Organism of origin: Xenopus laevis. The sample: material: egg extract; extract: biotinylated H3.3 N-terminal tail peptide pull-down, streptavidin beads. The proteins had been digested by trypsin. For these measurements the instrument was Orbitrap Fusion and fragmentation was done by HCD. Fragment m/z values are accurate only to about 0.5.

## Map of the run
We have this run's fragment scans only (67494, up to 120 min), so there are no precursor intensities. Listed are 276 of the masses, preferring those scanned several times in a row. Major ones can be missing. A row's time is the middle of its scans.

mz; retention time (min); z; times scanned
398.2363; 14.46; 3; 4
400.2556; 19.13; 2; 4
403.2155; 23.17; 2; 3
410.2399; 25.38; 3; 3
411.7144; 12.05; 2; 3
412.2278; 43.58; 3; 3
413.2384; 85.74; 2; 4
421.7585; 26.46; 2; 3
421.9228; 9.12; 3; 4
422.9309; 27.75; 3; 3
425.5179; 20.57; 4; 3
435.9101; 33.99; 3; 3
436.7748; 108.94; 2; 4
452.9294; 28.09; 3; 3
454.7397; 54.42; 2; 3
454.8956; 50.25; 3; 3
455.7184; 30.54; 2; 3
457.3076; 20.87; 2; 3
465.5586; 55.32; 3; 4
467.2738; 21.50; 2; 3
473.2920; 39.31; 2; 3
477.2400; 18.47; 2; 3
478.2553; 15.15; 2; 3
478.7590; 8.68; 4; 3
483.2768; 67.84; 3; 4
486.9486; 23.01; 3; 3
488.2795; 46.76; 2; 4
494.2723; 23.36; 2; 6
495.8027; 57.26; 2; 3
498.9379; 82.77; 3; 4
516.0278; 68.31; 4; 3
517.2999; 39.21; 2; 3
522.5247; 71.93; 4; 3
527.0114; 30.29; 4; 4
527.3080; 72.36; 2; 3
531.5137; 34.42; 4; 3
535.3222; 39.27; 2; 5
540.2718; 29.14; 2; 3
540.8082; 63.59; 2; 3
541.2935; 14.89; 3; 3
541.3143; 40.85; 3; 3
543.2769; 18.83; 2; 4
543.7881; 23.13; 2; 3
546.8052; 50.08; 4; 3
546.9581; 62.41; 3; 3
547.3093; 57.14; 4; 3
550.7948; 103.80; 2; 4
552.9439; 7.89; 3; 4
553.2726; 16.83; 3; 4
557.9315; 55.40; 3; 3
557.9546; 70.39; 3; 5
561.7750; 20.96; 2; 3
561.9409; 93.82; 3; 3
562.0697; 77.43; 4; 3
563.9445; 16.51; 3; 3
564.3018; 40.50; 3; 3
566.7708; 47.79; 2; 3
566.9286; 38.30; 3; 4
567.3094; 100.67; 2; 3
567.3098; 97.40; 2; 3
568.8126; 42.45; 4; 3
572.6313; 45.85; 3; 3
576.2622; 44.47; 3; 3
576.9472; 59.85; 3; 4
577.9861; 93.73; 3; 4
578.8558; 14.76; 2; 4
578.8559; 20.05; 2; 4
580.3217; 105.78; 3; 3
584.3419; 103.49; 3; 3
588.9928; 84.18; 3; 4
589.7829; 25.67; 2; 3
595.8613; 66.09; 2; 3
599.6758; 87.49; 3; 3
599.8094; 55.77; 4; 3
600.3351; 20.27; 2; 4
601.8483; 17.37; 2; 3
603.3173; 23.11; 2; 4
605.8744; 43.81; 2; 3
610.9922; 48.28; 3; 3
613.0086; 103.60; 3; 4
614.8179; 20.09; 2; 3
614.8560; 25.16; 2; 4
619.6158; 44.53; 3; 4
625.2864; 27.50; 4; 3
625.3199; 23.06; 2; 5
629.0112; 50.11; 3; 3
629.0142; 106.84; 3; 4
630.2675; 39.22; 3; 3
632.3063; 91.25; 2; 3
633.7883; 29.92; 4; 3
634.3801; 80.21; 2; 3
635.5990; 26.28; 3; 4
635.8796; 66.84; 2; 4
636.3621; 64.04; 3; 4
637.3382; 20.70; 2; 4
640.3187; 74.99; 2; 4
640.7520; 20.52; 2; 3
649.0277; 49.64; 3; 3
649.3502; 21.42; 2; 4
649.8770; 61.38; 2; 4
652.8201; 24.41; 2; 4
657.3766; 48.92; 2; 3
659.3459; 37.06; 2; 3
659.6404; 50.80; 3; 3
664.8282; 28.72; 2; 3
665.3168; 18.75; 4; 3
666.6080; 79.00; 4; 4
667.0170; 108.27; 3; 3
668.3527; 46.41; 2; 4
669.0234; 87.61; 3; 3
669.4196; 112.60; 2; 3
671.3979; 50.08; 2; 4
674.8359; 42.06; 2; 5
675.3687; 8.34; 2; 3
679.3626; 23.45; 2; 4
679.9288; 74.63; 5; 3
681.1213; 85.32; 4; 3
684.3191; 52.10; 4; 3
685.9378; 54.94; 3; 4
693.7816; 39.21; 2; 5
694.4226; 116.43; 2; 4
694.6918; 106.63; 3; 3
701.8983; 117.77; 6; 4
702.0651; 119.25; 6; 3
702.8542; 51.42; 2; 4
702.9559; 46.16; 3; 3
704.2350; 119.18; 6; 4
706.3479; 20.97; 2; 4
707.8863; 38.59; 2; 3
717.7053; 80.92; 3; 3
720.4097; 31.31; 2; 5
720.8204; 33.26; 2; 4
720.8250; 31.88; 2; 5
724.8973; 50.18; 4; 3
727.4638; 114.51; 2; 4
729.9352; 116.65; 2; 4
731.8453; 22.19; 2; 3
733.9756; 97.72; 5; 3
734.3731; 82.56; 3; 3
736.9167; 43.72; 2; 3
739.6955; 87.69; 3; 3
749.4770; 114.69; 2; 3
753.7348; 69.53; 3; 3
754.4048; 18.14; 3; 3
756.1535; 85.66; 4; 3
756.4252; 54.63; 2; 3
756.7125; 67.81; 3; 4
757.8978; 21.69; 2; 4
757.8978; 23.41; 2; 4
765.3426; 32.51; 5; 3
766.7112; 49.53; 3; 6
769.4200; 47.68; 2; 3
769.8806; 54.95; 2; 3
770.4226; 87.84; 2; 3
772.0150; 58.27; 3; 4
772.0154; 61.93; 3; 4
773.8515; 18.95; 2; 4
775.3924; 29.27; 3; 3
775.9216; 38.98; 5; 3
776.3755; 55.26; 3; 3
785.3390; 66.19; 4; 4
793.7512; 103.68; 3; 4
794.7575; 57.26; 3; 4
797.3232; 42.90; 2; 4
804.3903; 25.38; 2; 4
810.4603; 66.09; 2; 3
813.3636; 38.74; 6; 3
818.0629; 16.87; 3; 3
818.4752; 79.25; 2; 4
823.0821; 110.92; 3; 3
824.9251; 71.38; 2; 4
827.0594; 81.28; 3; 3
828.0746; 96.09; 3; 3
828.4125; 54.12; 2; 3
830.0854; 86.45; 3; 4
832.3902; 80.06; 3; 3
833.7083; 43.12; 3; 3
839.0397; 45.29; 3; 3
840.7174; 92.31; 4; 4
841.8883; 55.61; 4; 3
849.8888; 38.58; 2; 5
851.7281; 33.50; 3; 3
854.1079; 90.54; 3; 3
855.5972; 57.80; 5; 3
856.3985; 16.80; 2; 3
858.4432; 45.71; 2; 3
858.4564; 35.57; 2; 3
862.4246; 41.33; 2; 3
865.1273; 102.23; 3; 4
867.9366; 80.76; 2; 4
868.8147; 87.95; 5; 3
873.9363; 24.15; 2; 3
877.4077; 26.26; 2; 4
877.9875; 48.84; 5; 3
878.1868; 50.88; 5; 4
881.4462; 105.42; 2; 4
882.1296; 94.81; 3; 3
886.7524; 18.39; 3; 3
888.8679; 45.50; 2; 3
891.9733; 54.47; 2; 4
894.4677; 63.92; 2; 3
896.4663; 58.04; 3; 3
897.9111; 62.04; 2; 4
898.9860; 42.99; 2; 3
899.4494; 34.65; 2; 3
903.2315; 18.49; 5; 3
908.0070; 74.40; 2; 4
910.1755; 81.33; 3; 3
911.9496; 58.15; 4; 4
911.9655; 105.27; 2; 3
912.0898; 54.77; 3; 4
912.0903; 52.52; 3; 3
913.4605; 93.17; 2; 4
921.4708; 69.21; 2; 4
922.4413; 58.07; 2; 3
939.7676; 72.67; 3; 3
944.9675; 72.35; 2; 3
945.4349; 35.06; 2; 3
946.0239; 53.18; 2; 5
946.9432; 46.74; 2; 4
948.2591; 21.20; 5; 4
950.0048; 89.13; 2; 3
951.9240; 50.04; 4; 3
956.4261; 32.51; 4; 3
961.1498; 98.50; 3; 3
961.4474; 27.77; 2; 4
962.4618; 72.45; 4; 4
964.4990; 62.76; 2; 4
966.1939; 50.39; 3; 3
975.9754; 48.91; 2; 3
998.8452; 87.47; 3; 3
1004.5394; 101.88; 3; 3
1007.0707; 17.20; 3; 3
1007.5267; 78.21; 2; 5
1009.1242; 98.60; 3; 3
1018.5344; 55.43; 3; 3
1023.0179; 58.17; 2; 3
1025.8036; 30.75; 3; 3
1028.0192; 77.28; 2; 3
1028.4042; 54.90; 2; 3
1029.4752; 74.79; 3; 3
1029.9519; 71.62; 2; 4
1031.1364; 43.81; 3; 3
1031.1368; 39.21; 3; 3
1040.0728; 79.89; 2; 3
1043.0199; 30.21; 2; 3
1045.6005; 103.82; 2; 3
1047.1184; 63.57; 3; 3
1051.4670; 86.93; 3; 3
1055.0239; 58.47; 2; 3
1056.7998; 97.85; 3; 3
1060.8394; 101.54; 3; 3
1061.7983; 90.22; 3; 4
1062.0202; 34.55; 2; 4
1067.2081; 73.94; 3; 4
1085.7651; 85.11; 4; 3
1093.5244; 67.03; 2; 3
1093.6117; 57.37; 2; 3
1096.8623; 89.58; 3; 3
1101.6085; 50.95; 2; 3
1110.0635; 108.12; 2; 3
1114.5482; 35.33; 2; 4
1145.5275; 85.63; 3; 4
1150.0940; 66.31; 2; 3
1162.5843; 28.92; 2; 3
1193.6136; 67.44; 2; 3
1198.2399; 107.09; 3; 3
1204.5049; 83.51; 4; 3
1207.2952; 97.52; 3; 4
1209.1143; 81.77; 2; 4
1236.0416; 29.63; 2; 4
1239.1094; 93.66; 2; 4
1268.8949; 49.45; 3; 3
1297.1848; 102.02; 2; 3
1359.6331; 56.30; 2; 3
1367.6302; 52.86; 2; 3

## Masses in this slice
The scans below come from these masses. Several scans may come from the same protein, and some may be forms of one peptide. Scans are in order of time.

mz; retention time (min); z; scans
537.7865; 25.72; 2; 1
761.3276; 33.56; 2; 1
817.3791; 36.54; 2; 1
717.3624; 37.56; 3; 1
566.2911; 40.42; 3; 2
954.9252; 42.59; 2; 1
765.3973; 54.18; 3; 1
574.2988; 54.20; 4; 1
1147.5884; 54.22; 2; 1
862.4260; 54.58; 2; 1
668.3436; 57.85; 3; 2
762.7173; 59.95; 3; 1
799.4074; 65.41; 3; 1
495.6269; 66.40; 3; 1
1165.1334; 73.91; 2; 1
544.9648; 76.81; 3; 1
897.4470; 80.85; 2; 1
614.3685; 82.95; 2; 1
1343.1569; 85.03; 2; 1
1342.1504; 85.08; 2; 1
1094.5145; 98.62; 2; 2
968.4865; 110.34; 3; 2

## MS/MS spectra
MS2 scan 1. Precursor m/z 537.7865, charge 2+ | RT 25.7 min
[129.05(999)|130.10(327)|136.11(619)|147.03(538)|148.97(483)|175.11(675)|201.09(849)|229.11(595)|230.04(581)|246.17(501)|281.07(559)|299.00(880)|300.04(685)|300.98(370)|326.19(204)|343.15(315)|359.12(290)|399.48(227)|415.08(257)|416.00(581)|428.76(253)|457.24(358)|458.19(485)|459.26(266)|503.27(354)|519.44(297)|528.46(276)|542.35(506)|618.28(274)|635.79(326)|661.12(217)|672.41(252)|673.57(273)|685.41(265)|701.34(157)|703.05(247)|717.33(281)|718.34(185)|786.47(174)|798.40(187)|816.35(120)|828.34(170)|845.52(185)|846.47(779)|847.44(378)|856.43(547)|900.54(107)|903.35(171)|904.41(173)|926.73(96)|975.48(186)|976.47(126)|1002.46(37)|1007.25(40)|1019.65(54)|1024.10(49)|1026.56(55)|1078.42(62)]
Fragment assignments: 129.05 = y1-H2O, 147.03 = y1, 201.09 = a2, 229.11 = b2, 246.17 = y2, 359.12 = y3 or y7(2+), 457.24 = b4, 503.27 = y5, 618.28 = y6, 717.33 = y7, 828.34 = y8-H2O, 846.47 = y8, 847.44 = y8 M+1, 975.48 = y9, 976.47 = y9 M+1
Likeliest peptide: VEEVDGSLVK
Posterior probability: 99%

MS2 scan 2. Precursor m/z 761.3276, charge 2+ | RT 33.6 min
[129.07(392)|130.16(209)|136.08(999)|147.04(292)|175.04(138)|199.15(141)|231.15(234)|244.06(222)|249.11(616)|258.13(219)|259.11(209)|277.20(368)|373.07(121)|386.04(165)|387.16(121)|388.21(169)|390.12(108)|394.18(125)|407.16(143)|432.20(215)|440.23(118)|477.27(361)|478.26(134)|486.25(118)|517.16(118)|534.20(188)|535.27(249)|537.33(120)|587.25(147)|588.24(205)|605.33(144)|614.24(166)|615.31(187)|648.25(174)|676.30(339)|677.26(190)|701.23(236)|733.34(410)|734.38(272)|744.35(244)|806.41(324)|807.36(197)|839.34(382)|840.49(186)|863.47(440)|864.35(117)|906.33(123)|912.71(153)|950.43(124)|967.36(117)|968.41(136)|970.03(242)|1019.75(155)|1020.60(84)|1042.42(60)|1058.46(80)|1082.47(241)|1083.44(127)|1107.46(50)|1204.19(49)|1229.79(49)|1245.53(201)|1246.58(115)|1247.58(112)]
Fragment assignments: 129.07 = y1-H2O, 136.08 = imm. Y, 147.04 = y1, 249.11 = a2, 277.20 = b2, 390.12 = y3, 440.23 = b3, 477.27 = y4, 478.26 = y4 M+1, 587.25 = y5-H2O, 588.24 = y5-NH3, 605.33 = y5, 676.30 = y6, 677.26 = y6 M+1, 839.34 = y7, 840.49 = y7 M+1, 950.43 = y8-NH3, 967.36 = y8, 1082.47 = y9, 1083.44 = y9 M+1, 1245.53 = y10, 1246.58 = y10 M+1
Likeliest peptide: EFYDQYAQSQDK
Posterior probability: 99%

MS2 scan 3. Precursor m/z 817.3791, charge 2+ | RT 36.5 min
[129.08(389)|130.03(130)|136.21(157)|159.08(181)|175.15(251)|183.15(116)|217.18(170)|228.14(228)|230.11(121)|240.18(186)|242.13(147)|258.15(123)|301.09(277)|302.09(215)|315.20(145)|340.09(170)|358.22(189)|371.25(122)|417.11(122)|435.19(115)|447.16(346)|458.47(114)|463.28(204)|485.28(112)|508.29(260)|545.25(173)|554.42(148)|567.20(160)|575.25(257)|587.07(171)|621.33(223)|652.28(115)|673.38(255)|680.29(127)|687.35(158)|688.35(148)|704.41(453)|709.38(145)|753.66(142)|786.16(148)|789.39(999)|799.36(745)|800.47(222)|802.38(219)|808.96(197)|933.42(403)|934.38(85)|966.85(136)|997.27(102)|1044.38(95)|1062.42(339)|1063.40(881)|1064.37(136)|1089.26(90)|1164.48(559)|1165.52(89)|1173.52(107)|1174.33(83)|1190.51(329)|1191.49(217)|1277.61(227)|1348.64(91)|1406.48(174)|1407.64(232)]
Fragment assignments: 175.15 = y1, 228.14 = b2, 315.20 = b3, 417.11 = y3, 545.25 = y4, 673.38 = y5, 802.38 = y6, 933.42 = y7, 934.38 = y7 M+1, 1062.42 = y8, 1173.52 = y9-NH3, 1174.33 = y9-NH3 M+1, 1190.51 = y9, 1191.49 = y9 M+1, 1406.48 = y11
Likeliest peptide: LNSEQEMEQQLER
Posterior probability: 99%

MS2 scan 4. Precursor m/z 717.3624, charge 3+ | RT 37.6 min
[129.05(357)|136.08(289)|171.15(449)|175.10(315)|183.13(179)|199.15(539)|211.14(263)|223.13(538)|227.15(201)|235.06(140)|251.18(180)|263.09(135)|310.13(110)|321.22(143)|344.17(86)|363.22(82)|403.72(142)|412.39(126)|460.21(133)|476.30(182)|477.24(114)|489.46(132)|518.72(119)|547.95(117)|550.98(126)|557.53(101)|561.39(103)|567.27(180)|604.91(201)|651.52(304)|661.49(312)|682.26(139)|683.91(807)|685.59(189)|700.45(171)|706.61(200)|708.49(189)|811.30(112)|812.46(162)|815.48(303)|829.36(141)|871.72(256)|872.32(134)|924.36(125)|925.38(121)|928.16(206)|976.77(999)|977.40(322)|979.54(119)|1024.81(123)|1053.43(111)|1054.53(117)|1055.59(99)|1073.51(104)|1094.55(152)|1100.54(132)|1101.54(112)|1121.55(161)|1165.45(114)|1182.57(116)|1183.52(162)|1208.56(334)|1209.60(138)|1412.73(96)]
Fragment assignments: 136.08 = imm. Y, 171.15 = a2, 175.10 = y1, 199.15 = b2, 476.30 = y4, 561.39 = y9(2+), 651.52 = y16(3+), 661.49 = b11(2+), 683.91 = y17(3+), 812.46 = y7-NH3, 829.36 = y7, 871.72 = y14(2+), 928.16 = y15(2+), 976.77 = y16(2+), 979.54 = b17-H2O(2+), 1121.55 = y9, 1412.73 = y11
Likeliest peptide: TPPLITDYKEYHTDTTVR
Posterior probability: 99%

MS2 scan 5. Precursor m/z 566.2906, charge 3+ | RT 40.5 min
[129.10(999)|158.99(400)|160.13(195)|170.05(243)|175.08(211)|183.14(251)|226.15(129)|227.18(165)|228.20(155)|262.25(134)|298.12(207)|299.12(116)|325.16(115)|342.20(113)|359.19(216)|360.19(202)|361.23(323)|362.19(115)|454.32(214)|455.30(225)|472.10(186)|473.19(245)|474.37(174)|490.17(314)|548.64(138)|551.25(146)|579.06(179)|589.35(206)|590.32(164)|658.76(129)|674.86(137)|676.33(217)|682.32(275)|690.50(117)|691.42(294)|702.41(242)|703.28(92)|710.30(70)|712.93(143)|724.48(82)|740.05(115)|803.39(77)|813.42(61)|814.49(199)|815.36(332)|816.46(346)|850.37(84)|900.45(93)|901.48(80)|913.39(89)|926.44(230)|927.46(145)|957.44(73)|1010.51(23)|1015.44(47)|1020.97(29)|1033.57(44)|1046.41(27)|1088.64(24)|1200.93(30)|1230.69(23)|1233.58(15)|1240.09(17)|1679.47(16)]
Fragment assignments: nothing assigned
Likeliest peptide: unassigned

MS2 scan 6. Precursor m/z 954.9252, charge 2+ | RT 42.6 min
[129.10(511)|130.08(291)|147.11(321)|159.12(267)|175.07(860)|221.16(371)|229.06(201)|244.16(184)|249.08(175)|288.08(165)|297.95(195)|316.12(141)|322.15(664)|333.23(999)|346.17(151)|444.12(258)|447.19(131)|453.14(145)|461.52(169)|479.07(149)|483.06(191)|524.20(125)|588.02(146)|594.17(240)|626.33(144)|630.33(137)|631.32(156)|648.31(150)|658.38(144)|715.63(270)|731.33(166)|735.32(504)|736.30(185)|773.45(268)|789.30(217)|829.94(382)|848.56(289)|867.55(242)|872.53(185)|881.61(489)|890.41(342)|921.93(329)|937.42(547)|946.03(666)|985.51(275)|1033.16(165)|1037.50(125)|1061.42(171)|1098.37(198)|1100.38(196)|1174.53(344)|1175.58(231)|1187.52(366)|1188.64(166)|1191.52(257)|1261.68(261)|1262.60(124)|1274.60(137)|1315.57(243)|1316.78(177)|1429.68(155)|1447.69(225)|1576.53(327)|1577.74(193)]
Fragment assignments: 129.10 = y1-H2O, 147.11 = y1, 159.12 = imm. W, 221.16 = a2, 249.08 = b2, 333.23 = y2, 346.17 = b3-H2O, 479.07 = b4, 594.17 = b5, 630.33 = y4-H2O, 631.32 = y4-NH3 or b11(2+), 648.31 = y4, 658.38 = y10(2+), 735.32 = y5, 736.30 = y5 M+1, 773.45 = y12(2+), 848.56 = y6, 872.53 = y14-H2O(2+), 881.61 = y14(2+), 946.03 = precursor-H2O(2+), 985.51 = y7, 1061.42 = b9, 1174.53 = b10, 1175.58 = b10 M+1, 1187.52 = y9, 1188.64 = y9 M+1, 1261.68 = b11, 1262.60 = b11 M+1, 1315.57 = y10, 1429.68 = b12-H2O, 1447.69 = b12, 1576.53 = b13
Likeliest peptide: FTDDDKSDHLSWEWK
Posterior probability: 99%

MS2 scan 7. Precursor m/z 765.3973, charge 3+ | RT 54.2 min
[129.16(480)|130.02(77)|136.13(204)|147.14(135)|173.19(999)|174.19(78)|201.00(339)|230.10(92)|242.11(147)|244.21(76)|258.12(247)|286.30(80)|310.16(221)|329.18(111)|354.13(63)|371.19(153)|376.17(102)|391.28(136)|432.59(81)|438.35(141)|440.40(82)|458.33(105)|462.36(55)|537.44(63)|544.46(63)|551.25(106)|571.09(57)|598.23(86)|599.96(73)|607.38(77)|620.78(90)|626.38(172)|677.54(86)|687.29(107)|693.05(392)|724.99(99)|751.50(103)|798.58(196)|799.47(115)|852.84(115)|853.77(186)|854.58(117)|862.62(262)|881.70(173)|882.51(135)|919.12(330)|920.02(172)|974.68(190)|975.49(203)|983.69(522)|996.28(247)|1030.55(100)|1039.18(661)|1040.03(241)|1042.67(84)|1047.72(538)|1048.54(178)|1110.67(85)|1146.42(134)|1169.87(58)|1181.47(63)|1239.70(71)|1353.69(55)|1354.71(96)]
Fragment assignments: 129.16 = y1-H2O, 136.13 = imm. Y, 147.14 = y1, 173.19 = a2, 201.00 = b2, 286.30 = b5(2+), 310.16 = y2, 329.18 = b3, 371.19 = y9(3+), 376.17 = y6(2+), 438.35 = y3, 458.33 = b4, 551.25 = y4, 571.09 = b5, 677.54 = y11(2+), 724.99 = y12-H2O(2+), 751.50 = y6, 798.58 = y13(2+), 862.62 = y14(2+), 919.12 = y15(2+), 974.68 = y16-H2O(2+), 983.69 = y16(2+), 1047.72 = y17(2+), 1110.67 = y9, 1353.69 = y11
Likeliest peptide: SLQEIQELDKDDESLIKYK
Posterior probability: 99%

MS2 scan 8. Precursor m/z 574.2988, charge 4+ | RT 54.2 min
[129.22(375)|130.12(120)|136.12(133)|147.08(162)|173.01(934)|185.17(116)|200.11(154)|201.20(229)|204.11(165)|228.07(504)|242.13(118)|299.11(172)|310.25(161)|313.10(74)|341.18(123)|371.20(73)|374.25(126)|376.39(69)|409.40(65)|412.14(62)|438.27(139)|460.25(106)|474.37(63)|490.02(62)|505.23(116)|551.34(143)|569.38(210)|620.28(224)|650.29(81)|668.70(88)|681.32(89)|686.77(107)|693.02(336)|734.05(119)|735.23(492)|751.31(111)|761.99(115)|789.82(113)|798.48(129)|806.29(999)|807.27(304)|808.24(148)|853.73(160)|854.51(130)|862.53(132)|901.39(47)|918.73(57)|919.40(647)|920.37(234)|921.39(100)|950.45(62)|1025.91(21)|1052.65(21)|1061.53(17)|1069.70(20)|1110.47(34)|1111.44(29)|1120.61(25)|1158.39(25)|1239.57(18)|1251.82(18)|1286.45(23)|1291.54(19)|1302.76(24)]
Same neutral mass as scan 7, at another charge and at about the same time. Recurring here: scan 7's y2, y3, y4, y6(2+), y9, y9(3+), y13(2+) and y15(2+).
Fragment assignments: 129.22 = y1-H2O, 136.12 = imm. Y, 147.08 = y1, 173.01 = a2, 201.20 = b2, 310.25 = y2, 371.20 = y9(3+), 376.39 = y6(2+), 438.27 = y3, 551.34 = y4, 620.28 = y10(2+), 650.29 = b11(2+), 681.32 = b6-H2O, 734.05 = y12(2+), 798.48 = y13(2+), 862.53 = y14(2+) or y7-H2O, 919.40 = y15(2+), 1110.47 = y9, 1111.44 = y9 M+1
Likeliest peptide: SLQEIQELDKDDESLIKYK
Posterior probability: 99%

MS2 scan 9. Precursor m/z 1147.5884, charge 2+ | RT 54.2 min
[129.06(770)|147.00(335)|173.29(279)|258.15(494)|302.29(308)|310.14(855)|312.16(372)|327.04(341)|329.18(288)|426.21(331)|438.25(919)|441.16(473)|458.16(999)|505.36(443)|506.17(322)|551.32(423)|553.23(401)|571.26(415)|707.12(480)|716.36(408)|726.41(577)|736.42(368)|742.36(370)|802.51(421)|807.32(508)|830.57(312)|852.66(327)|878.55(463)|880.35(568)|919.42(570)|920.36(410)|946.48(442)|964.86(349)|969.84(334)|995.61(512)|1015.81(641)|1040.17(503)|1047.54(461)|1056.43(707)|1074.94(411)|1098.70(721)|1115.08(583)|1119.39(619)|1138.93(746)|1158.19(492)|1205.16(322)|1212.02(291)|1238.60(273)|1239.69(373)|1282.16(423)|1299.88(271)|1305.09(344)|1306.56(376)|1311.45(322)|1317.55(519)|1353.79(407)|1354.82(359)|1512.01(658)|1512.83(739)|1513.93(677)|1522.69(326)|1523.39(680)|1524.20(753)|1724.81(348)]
The same neutral mass as scan 8, at another charge and at about the same time. Shared peaks include scan 8's y1, y2, y3 and y4.
Fragment assignments: 129.06 = y1-H2O, 147.00 = y1, 310.14 = y2, 329.18 = b3, 438.25 = y3, 441.16 = b4-NH3, 458.16 = b4, 551.32 = y4, 553.23 = b5-H2O, 571.26 = b5, 880.35 = y7, 995.61 = y8, 1047.54 = y17(2+), 1056.43 = b9, 1138.93 = precursor-H2O(2+), 1238.60 = y10, 1353.79 = y11, 1354.82 = y11 M+1
Likeliest peptide: SLQEIQELDKDDESLIKYK
Posterior probability: 99%

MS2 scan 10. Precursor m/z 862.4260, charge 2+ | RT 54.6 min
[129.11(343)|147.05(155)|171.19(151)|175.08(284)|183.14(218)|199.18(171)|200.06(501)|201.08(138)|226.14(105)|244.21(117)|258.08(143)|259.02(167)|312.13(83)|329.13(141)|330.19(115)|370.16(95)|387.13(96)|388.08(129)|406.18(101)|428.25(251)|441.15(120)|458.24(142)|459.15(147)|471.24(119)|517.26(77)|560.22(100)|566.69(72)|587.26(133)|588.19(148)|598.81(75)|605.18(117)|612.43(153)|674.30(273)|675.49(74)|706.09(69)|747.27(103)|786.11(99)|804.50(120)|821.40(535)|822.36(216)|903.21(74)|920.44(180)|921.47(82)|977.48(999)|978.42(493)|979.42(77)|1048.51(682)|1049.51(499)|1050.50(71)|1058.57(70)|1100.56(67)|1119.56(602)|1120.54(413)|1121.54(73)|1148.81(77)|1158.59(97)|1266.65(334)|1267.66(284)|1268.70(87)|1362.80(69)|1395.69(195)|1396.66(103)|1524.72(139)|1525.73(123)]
Fragment assignments: 175.08 = y1, 183.14 = b2-NH3, 200.06 = b2, 312.13 = b3-NH3, 329.13 = b3, 441.15 = b4-NH3, 458.24 = b4, 560.22 = y11(2+), 587.26 = y5, 588.19 = b5-NH3, 605.18 = b5, 674.30 = y6, 675.49 = y6 M+1, 747.27 = b7, 821.40 = y7, 822.36 = y7 M+1, 903.21 = b9, 920.44 = y8, 921.47 = y8 M+1, 977.48 = y9, 978.42 = y9 M+1, 1048.51 = y10, 1049.51 = y10 M+1, 1119.56 = y11, 1120.54 = y11 M+1, 1266.65 = y12, 1267.66 = y12 M+1, 1395.69 = y13, 1396.66 = y13 M+1, 1524.72 = y14, 1525.73 = y14 M+1
Likeliest peptide: AQEEFAAGVFSNQAVR
Posterior probability: 99%

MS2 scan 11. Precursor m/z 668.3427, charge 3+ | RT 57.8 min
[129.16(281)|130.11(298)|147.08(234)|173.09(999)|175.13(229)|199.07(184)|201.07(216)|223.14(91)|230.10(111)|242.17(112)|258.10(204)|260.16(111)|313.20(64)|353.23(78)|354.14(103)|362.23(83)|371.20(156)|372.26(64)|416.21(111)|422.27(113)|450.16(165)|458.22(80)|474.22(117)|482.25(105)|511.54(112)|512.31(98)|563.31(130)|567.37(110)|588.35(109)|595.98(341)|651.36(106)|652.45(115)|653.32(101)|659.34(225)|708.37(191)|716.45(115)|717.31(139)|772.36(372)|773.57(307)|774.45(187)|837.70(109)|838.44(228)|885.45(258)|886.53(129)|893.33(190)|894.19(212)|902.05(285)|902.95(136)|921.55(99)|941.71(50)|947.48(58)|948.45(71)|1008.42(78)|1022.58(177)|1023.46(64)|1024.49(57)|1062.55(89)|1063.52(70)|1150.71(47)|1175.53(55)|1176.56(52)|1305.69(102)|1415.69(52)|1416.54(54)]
Relative to scan 9, this peptide measures about 291.16 Da lighter. The peaks in common include scan 9's b4 and y1. Moved by the same mass, divided by the ion's charge: that scan's y4 to 260.16 (y2 here), y10 to 947.48 (y8 here), y11 to 1062.55 (y9 here), y17(2+) to 902.05 (y15(2+) here).
Fragment assignments: 129.16 = y1-H2O, 130.11 = y1-NH3, 147.08 = y1, 173.09 = a2, 201.07 = b2, 242.17 = y2-H2O, 260.16 = y2, 458.22 = b4, 474.22 = y8(2+), 588.35 = y10(2+), 717.31 = y12(2+), 772.36 = b13(2+), 902.05 = y15(2+), 941.71 = b8, 947.48 = y8, 1062.55 = y9, 1063.52 = y9 M+1, 1175.53 = y10, 1415.69 = y12-NH3, 1416.54 = y12-NH3 M+1
Likeliest peptide: SLQEIQELDKDDESLIK
Posterior probability: 99%

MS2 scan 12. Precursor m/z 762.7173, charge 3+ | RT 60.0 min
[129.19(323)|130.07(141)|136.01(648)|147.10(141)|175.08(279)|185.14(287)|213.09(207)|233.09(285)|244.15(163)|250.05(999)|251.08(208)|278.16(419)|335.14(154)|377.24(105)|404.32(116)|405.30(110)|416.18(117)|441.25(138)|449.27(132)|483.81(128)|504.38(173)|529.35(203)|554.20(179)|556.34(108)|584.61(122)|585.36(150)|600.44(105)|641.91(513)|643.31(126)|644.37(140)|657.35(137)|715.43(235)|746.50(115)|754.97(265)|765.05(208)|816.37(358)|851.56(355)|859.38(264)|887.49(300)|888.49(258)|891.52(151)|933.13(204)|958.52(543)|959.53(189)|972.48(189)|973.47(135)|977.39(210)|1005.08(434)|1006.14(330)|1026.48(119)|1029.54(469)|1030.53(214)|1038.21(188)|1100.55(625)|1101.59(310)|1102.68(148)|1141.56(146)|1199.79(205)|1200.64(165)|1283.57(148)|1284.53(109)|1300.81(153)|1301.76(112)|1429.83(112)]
Fragment assignments: 136.01 = imm. Y, 175.08 = y1, 250.05 = a2, 278.16 = b2, 335.14 = b3, 416.18 = y3, 529.35 = y4, 600.44 = y12(2+), 641.91 = y13-H2O(2+), 644.37 = y5, 715.43 = y6, 816.37 = y7, 851.56 = y17(2+), 887.49 = y8, 933.13 = y18(2+), 958.52 = y9, 959.53 = y9 M+1, 1005.08 = y20(2+), 1029.54 = y10, 1030.53 = y10 M+1, 1100.55 = y11, 1101.59 = y11 M+1, 1199.79 = y12, 1200.64 = y12 M+1, 1300.81 = y13, 1301.76 = y13 M+1, 1429.83 = y14
Likeliest peptide: NYGSYGSQETVAAAATADLLKR
Posterior probability: 99%

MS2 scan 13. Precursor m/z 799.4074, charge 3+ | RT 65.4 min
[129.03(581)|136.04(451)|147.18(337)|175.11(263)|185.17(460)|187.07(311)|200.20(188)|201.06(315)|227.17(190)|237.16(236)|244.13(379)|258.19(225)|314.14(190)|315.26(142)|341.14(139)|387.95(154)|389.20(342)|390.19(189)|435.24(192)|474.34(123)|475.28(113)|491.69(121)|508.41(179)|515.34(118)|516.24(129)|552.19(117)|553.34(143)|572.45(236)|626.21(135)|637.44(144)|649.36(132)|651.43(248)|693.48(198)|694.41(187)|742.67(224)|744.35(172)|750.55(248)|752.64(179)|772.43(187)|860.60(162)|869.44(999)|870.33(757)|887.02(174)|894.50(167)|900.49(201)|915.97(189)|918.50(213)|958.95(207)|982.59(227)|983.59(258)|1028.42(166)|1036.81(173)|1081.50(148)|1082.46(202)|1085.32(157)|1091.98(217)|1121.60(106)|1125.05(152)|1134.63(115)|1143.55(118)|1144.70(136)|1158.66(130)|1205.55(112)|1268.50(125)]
Fragment assignments: 175.11 = y1, 201.06 = b2, 516.24 = b5, 572.45 = b10(2+), 651.43 = b12(2+), 772.43 = y6, 869.44 = y7, 900.49 = b8, 982.59 = y8, 1028.42 = b9, 1143.55 = b10
Likeliest peptide: LSDAEREVKDSAILPFTFSDR
Posterior probability: 99%

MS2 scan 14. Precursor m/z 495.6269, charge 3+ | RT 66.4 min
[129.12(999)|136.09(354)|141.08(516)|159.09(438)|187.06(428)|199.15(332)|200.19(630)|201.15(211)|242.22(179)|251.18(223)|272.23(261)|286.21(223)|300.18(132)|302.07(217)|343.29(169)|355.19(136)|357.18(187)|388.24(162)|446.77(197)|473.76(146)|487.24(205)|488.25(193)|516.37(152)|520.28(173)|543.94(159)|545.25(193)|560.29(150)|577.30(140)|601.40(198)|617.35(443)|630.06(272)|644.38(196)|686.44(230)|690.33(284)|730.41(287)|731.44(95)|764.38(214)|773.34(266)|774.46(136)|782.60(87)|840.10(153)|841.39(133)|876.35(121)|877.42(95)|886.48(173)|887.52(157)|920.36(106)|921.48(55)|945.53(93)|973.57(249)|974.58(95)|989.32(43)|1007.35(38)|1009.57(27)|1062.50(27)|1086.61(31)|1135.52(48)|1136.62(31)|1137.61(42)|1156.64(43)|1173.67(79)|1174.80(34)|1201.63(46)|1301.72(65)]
Fragment assignments: 129.12 = y1-H2O, 199.15 = a2, 200.19 = b4(2+), 300.18 = b6(2+), 357.18 = b7(2+) or y9-H2O(3+), 487.24 = y8(2+), 543.94 = y9(2+), 545.25 = y4, 601.40 = y10(2+), 630.06 = y11(2+), 644.38 = y5, 686.44 = y12(2+), 773.34 = y6, 774.46 = y6 M+1, 841.39 = b8, 886.48 = y7, 973.57 = y8, 974.58 = y8 M+1, 1086.61 = y9, 1201.63 = y10
Likeliest peptide: ILGDLSLEVLREK
Posterior probability: 99%

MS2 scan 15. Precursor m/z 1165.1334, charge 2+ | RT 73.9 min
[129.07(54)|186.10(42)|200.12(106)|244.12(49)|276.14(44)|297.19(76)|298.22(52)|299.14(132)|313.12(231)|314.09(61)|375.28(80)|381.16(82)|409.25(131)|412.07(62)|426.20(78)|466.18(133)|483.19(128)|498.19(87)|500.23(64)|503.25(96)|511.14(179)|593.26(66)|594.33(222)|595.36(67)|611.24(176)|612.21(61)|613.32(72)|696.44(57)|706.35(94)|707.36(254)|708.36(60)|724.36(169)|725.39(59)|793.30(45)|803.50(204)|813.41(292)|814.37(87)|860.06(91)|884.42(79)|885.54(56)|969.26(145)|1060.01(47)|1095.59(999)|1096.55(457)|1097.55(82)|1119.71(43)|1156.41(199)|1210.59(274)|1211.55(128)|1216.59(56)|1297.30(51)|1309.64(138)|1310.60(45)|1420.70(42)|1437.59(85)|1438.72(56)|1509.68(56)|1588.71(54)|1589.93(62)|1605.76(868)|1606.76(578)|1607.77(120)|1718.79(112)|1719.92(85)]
Fragment assignments: 200.12 = b2, 276.14 = y2, 313.12 = b3, 375.28 = y3, 409.25 = b4-NH3, 426.20 = b4, 466.18 = b5-NH3, 483.19 = b5, 503.25 = y4, 593.26 = b6-H2O, 594.33 = b6-NH3, 595.36 = b6-NH3 M+1, 611.24 = b6, 612.21 = b6 M+1, 696.44 = a7, 706.35 = b7-H2O, 707.36 = b7-NH3, 708.36 = b7-NH3 M+1, 724.36 = b7, 725.39 = b7 M+1, 793.30 = a8, 803.50 = b8-H2O or y15(2+), 813.41 = y7, 814.37 = y7 M+1, 860.06 = y16(2+), 884.42 = y8, 885.54 = y8 M+1, 1095.59 = y10, 1096.55 = y10 M+1, 1119.71 = b11, 1156.41 = precursor-H2O(2+), 1210.59 = y11, 1211.55 = y11 M+1, 1216.59 = b12-H2O, 1309.64 = y12, 1310.60 = y12 M+1, 1420.70 = y13-NH3, 1437.59 = y13, 1438.72 = y13 M+1, 1588.71 = y15-NH3, 1605.76 = y15, 1606.76 = y15 M+1, 1718.79 = y16, 1719.92 = y16 M+1
Likeliest peptide: QALLGQLPAQVDPNAPNVQVTR
Posterior probability: 99%

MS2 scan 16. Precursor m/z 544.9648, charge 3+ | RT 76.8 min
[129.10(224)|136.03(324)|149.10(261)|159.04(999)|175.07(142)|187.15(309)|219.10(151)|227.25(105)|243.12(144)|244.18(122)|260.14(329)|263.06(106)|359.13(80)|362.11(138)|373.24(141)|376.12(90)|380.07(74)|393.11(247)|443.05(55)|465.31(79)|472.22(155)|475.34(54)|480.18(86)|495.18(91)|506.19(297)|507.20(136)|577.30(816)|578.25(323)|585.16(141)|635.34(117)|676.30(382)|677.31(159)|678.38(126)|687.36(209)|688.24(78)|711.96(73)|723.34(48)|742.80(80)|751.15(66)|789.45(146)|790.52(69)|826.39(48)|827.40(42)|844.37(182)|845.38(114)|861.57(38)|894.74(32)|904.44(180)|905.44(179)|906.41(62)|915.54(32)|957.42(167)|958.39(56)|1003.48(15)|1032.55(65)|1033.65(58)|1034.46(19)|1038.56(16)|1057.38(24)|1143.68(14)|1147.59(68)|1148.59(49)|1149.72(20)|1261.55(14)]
Fragment assignments: 175.07 = y1, 187.15 = b3(2+), 243.12 = b2-NH3, 260.14 = b2, 373.24 = b3, 376.12 = y3-NH3, 393.11 = y3, 506.19 = y4, 507.20 = y4 M+1, 577.30 = y5, 578.25 = y5 M+1, 676.30 = y6, 677.31 = y6 M+1, 687.36 = y12(2+), 789.45 = y7, 790.52 = y7 M+1, 826.39 = b7-H2O, 844.37 = b7, 845.38 = b7 M+1, 904.44 = y8, 957.42 = b8, 958.39 = b8 M+1, 1032.55 = y9, 1038.56 = b9-H2O, 1147.59 = y10, 1148.59 = y10 M+1
Likeliest peptide: MQILDKDIVALMSR
Posterior probability: 99%

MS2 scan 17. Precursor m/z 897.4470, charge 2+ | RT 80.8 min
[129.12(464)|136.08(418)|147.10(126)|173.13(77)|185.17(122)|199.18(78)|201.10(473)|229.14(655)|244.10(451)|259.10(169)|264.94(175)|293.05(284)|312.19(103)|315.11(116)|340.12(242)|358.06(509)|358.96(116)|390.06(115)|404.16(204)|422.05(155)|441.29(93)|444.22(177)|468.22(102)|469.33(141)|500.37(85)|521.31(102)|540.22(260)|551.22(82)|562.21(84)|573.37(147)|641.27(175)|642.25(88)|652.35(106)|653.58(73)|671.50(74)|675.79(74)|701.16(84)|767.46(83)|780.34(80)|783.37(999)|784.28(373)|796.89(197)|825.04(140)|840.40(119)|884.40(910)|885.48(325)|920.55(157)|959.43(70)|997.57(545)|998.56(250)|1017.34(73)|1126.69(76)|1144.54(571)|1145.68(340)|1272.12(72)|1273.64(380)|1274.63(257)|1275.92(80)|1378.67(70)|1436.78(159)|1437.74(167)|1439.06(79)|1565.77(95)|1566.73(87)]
Fragment assignments: 129.12 = y1-H2O, 136.08 = imm. Y, 147.10 = y1, 201.10 = a2, 229.14 = b2, 244.10 = y2, 315.11 = y3, 340.12 = b3-H2O, 358.06 = b3, 358.96 = b3 M+1, 444.22 = y4, 521.31 = b4, 573.37 = y5, 783.37 = y7, 784.28 = y7 M+1, 884.40 = y8, 885.48 = y8 M+1, 997.57 = y9, 998.56 = y9 M+1, 1126.69 = y10-H2O, 1144.54 = y10, 1145.68 = y10 M+1, 1273.64 = y11, 1274.63 = y11 M+1, 1436.78 = y12, 1437.74 = y12 M+1, 1565.77 = y13, 1566.73 = y13 M+1
Likeliest peptide: VEEYEFLTPLEEAPK
Posterior probability: 99%

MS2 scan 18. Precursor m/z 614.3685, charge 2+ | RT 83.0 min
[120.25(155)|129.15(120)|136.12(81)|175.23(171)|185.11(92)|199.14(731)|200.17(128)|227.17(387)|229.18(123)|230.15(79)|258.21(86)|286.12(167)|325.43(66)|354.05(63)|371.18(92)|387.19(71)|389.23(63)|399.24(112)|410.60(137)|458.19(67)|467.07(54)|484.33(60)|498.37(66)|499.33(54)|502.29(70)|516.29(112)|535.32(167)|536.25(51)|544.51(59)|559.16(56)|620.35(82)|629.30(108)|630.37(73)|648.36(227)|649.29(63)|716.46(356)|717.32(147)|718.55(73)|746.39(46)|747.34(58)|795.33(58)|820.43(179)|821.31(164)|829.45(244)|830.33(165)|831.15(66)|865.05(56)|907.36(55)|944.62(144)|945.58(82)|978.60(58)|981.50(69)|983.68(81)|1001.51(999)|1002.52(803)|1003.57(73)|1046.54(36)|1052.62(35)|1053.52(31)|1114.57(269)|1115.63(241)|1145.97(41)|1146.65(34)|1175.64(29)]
Compared with scan 14, this peptide measures about 257.14 Da lighter. Shifted by that mass: that scan's y5 to 387.19 (y3 here), y6 to 516.29 (y4 here), y7 to 629.30 (y5 here), y8 to 716.46 (y6 here), y9 to 829.45 (y7 here).
Fragment assignments: 175.23 = y1, 199.14 = a2, 227.17 = b2, 371.18 = a4, 387.19 = y3, 399.24 = b4, 484.33 = a5, 498.37 = y4-H2O, 516.29 = y4, 629.30 = y5, 716.46 = y6, 717.32 = y6 M+1, 829.45 = y7, 830.33 = y7 M+1, 944.62 = y8, 945.58 = y8 M+1, 1001.51 = y9, 1002.52 = y9 M+1, 1114.57 = y10
Likeliest peptide: ILGDLSLEVLR
Posterior probability: 99%

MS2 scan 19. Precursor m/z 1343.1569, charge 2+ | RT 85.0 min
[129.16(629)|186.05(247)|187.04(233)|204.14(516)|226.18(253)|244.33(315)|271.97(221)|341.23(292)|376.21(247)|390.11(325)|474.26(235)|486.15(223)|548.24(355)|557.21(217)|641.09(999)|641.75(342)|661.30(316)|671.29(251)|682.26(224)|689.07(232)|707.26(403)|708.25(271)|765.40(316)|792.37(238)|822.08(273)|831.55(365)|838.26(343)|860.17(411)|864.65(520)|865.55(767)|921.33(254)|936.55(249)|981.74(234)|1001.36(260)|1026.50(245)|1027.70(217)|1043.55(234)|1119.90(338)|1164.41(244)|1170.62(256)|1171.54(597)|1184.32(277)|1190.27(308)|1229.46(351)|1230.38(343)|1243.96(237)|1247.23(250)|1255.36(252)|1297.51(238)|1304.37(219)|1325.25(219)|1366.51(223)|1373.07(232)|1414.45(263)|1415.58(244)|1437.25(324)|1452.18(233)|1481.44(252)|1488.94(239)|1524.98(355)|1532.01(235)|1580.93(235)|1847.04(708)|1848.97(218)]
Fragment assignments: 129.16 = y1-H2O, 390.11 = y4, 474.26 = b5-H2O, 548.24 = y6, 661.30 = y7, 689.07 = b8-H2O, 707.26 = b8, 831.55 = y9, 838.26 = b9, 1001.36 = y11, 1164.41 = a13
Likeliest peptide: ADMSSSGAMPAVSSASSSAAVGILSAATAK picked at isotope +2
Posterior probability: 90%

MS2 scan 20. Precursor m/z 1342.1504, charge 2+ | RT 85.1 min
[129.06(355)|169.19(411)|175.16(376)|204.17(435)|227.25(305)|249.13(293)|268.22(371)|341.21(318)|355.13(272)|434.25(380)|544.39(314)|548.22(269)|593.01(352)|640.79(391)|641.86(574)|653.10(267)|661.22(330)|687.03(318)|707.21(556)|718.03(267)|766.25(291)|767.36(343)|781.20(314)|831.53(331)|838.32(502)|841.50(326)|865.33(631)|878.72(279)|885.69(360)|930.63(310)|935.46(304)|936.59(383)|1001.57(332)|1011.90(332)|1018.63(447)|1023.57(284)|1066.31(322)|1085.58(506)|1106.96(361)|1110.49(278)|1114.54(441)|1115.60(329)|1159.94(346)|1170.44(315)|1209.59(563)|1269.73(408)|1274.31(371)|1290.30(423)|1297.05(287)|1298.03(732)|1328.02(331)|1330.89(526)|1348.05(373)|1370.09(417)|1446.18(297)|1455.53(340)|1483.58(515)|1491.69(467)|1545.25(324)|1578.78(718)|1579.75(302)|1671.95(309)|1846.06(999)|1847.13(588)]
Fragment assignments: 129.06 = y1-H2O, 548.22 = y6, 661.22 = y7, 707.21 = b8, 831.53 = y9, 838.32 = b9, 930.63 = y10, 935.46 = b10, 1001.57 = y11, 1491.69 = y17, 1578.78 = y18, 1579.75 = y18 M+1, 1846.06 = y21, 1847.13 = y21 M+1
Likeliest peptide: ADMSSSGAMPAVSSASSSAAVGILSAATAK
Posterior probability: 90%

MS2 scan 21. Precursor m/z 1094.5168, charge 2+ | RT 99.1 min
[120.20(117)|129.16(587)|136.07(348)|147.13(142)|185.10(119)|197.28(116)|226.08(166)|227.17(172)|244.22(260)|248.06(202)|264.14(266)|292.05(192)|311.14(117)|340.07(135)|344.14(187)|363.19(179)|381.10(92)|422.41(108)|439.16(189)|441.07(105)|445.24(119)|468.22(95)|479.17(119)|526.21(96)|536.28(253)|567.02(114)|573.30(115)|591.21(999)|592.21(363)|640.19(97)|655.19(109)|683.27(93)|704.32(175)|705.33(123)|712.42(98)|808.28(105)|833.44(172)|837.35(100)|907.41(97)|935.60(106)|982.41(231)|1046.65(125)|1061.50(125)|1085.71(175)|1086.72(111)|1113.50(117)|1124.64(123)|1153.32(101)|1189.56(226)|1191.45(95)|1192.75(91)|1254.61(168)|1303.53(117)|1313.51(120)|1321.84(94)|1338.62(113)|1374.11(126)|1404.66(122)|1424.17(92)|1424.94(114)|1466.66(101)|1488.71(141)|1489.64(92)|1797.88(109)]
Fragment assignments: 120.20 = imm. F, 129.16 = y1-H2O, 136.07 = imm. Y, 147.13 = y1, 248.06 = y2, 264.14 = a2, 292.05 = b2, 363.19 = y3, 439.16 = b3, 468.22 = a4, 479.17 = b4-NH3, 536.28 = b5-NH3, 573.30 = y5-H2O, 591.21 = y5, 592.21 = y5 M+1, 683.27 = b6-NH3, 704.32 = y6, 833.44 = y7, 982.41 = b9-NH3, 1085.71 = precursor-H2O(2+), 1189.56 = y10, 1338.62 = b12-NH3, 1466.66 = b13-H2O, 1488.71 = y13, 1489.64 = y13 M+1
Likeliest peptide: QYFGGFGEIENIELPMDTK
Posterior probability: 99%

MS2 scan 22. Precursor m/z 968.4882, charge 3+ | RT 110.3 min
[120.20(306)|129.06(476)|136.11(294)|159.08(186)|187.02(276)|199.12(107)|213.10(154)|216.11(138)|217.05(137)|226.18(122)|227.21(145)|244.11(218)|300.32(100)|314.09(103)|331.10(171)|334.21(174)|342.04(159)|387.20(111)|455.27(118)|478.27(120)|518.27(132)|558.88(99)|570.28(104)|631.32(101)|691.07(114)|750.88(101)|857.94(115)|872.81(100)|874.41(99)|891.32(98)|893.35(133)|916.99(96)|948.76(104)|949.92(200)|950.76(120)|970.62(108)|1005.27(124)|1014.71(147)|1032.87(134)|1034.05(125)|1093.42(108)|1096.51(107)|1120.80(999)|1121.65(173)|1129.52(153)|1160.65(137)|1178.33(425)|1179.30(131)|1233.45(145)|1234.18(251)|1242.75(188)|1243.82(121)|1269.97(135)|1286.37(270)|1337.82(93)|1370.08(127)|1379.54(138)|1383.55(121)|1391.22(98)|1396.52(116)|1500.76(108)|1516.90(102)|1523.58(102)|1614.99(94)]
Fragment assignments: 120.20 = imm. F, 129.06 = y1-H2O, 159.08 = a2, 187.02 = b2, 334.21 = b3, 387.20 = y3-H2O, 518.27 = y4, 631.32 = y5, 750.88 = y12(2+), 857.94 = y14(2+), 893.35 = y15(2+), 949.92 = y16(2+), 1005.27 = b9, 1014.71 = y17(2+), 1120.80 = y19(2+), 1129.52 = y9, 1178.33 = y20(2+), 1242.75 = y10, 1243.82 = y10 M+1, 1379.54 = b24(2+), 1500.76 = y12
Likeliest peptide: DAFSQDPDELATLEEIKQELLLEEK
Posterior probability: 99%

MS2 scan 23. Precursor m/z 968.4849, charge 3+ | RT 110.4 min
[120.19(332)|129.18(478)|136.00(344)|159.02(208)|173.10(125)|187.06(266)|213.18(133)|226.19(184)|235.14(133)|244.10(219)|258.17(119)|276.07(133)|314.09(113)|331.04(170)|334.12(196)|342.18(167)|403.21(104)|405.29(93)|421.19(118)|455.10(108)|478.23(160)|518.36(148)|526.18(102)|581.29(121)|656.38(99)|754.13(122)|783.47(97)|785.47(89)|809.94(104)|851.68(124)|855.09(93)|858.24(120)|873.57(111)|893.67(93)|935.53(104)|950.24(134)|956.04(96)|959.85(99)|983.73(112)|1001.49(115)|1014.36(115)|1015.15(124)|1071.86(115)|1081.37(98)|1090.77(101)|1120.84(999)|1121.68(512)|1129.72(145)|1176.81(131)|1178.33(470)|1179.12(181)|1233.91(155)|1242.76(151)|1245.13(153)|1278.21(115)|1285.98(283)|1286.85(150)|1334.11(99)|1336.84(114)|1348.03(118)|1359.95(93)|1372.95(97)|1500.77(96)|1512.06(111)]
The same precursor as scan 22 and at about the same time. The peaks in common include scan 22's y4, y9, y10, y12, y15(2+), y16(2+), y19(2+) and y20(2+).
Fragment assignments: 120.19 = imm. F, 129.18 = y1-H2O, 159.02 = a2, 187.06 = b2, 258.17 = y2-H2O, 276.07 = y2, 334.12 = b3, 403.21 = b4-H2O, 405.29 = y3, 421.19 = b4, 518.36 = y4, 858.24 = y14(2+) or b8-H2O, 873.57 = y7, 893.67 = y15(2+), 950.24 = y16(2+), 1001.49 = y8, 1120.84 = y19(2+), 1129.72 = y9, 1178.33 = y20(2+), 1242.76 = y10, 1285.98 = y22(2+), 1500.77 = y12
Likeliest peptide: DAFSQDPDELATLEEIKQELLLEEK
Posterior probability: 99%

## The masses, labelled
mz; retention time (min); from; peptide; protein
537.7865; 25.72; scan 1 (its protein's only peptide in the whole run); VEEVDGSLVK; setdb1 (rests on one peptide)
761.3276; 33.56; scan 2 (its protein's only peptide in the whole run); EFYDQYAQSQDK; ica1.S (rests on one peptide)
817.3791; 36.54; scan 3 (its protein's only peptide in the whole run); LNSEQEMEQQLER; Active breakpoint cluster region-related protein (A0A974HUW3) (rests on one peptide)
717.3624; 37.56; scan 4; TPPLITDYKEYHTDTTVR; top2a.L
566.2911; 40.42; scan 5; no label; -
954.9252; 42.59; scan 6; FTDDDKSDHLSWEWK; arhgdig.L
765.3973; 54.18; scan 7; SLQEIQELDKDDESLIKYK; arhgdig.L
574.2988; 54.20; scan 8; SLQEIQELDKDDESLIKYK; arhgdig.L
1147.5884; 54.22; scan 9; SLQEIQELDKDDESLIKYK; arhgdig.L
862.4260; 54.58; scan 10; AQEEFAAGVFSNQAVR; scamp3.L
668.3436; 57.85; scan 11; SLQEIQELDKDDESLIK; arhgdig.L
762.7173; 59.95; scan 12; NYGSYGSQETVAAAATADLLKR; scamp3.L
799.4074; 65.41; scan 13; LSDAEREVKDSAILPFTFSDR; Elongator complex protein 5 (A0A8J0U269)
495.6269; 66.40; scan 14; ILGDLSLEVLREK; Elongator complex protein 5 (A0A8J0U269)
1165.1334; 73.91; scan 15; QALLGQLPAQVDPNAPNVQVTR; arhgdig.L
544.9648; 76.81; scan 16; MQILDKDIVALMSR; top2a.L
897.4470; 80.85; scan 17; VEEYEFLTPLEEAPK; arhgdig.L
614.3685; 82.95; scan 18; ILGDLSLEVLR; Elongator complex protein 5 (A0A8J0U269)
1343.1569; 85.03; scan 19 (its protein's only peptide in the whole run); ADMSSSGAMPAVSSASSSAAVGILSAATAK picked at isotope +2; pip4k2c.L (rests on one peptide)
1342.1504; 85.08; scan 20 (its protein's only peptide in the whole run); ADMSSSGAMPAVSSASSSAAVGILSAATAK; pip4k2c.L (rests on one peptide)
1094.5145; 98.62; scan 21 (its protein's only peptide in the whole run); QYFGGFGEIENIELPMDTK; hnrnpdl-b (rests on one peptide)
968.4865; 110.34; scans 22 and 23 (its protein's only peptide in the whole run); DAFSQDPDELATLEEIKQELLLEEK; rpain-b (rests on one peptide)

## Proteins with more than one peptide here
- Scans 4 and 16: 2 peptides of DNA topoisomerase 2 (top2a.L, Q6INT0). These scans cover residues 226-239 and 948-965 of its 1579 residues.
- Scans 6, 7, 8, 9, 11, 15 and 17: 5 peptides of Rho GDP dissociation inhibitor (GDI) gamma L homeolog isoform X1 (arhgdig.L, A0A8J0TTL3). These scans cover residues 62-102, 181-195 and 209-223 of its 232 residues.
- Scans 10 and 12: 2 peptides of Secretory carrier-associated membrane protein (scamp3.L, Q6DDF8). These scans cover residues 82-103 and 316-331 of its 348 residues.
- Scans 13, 14 and 18: 3 peptides of Elongator complex protein 5 (LOC108703581, A0A8J0U269). These scans cover residues 212-224 and 246-266 of its 302 residues.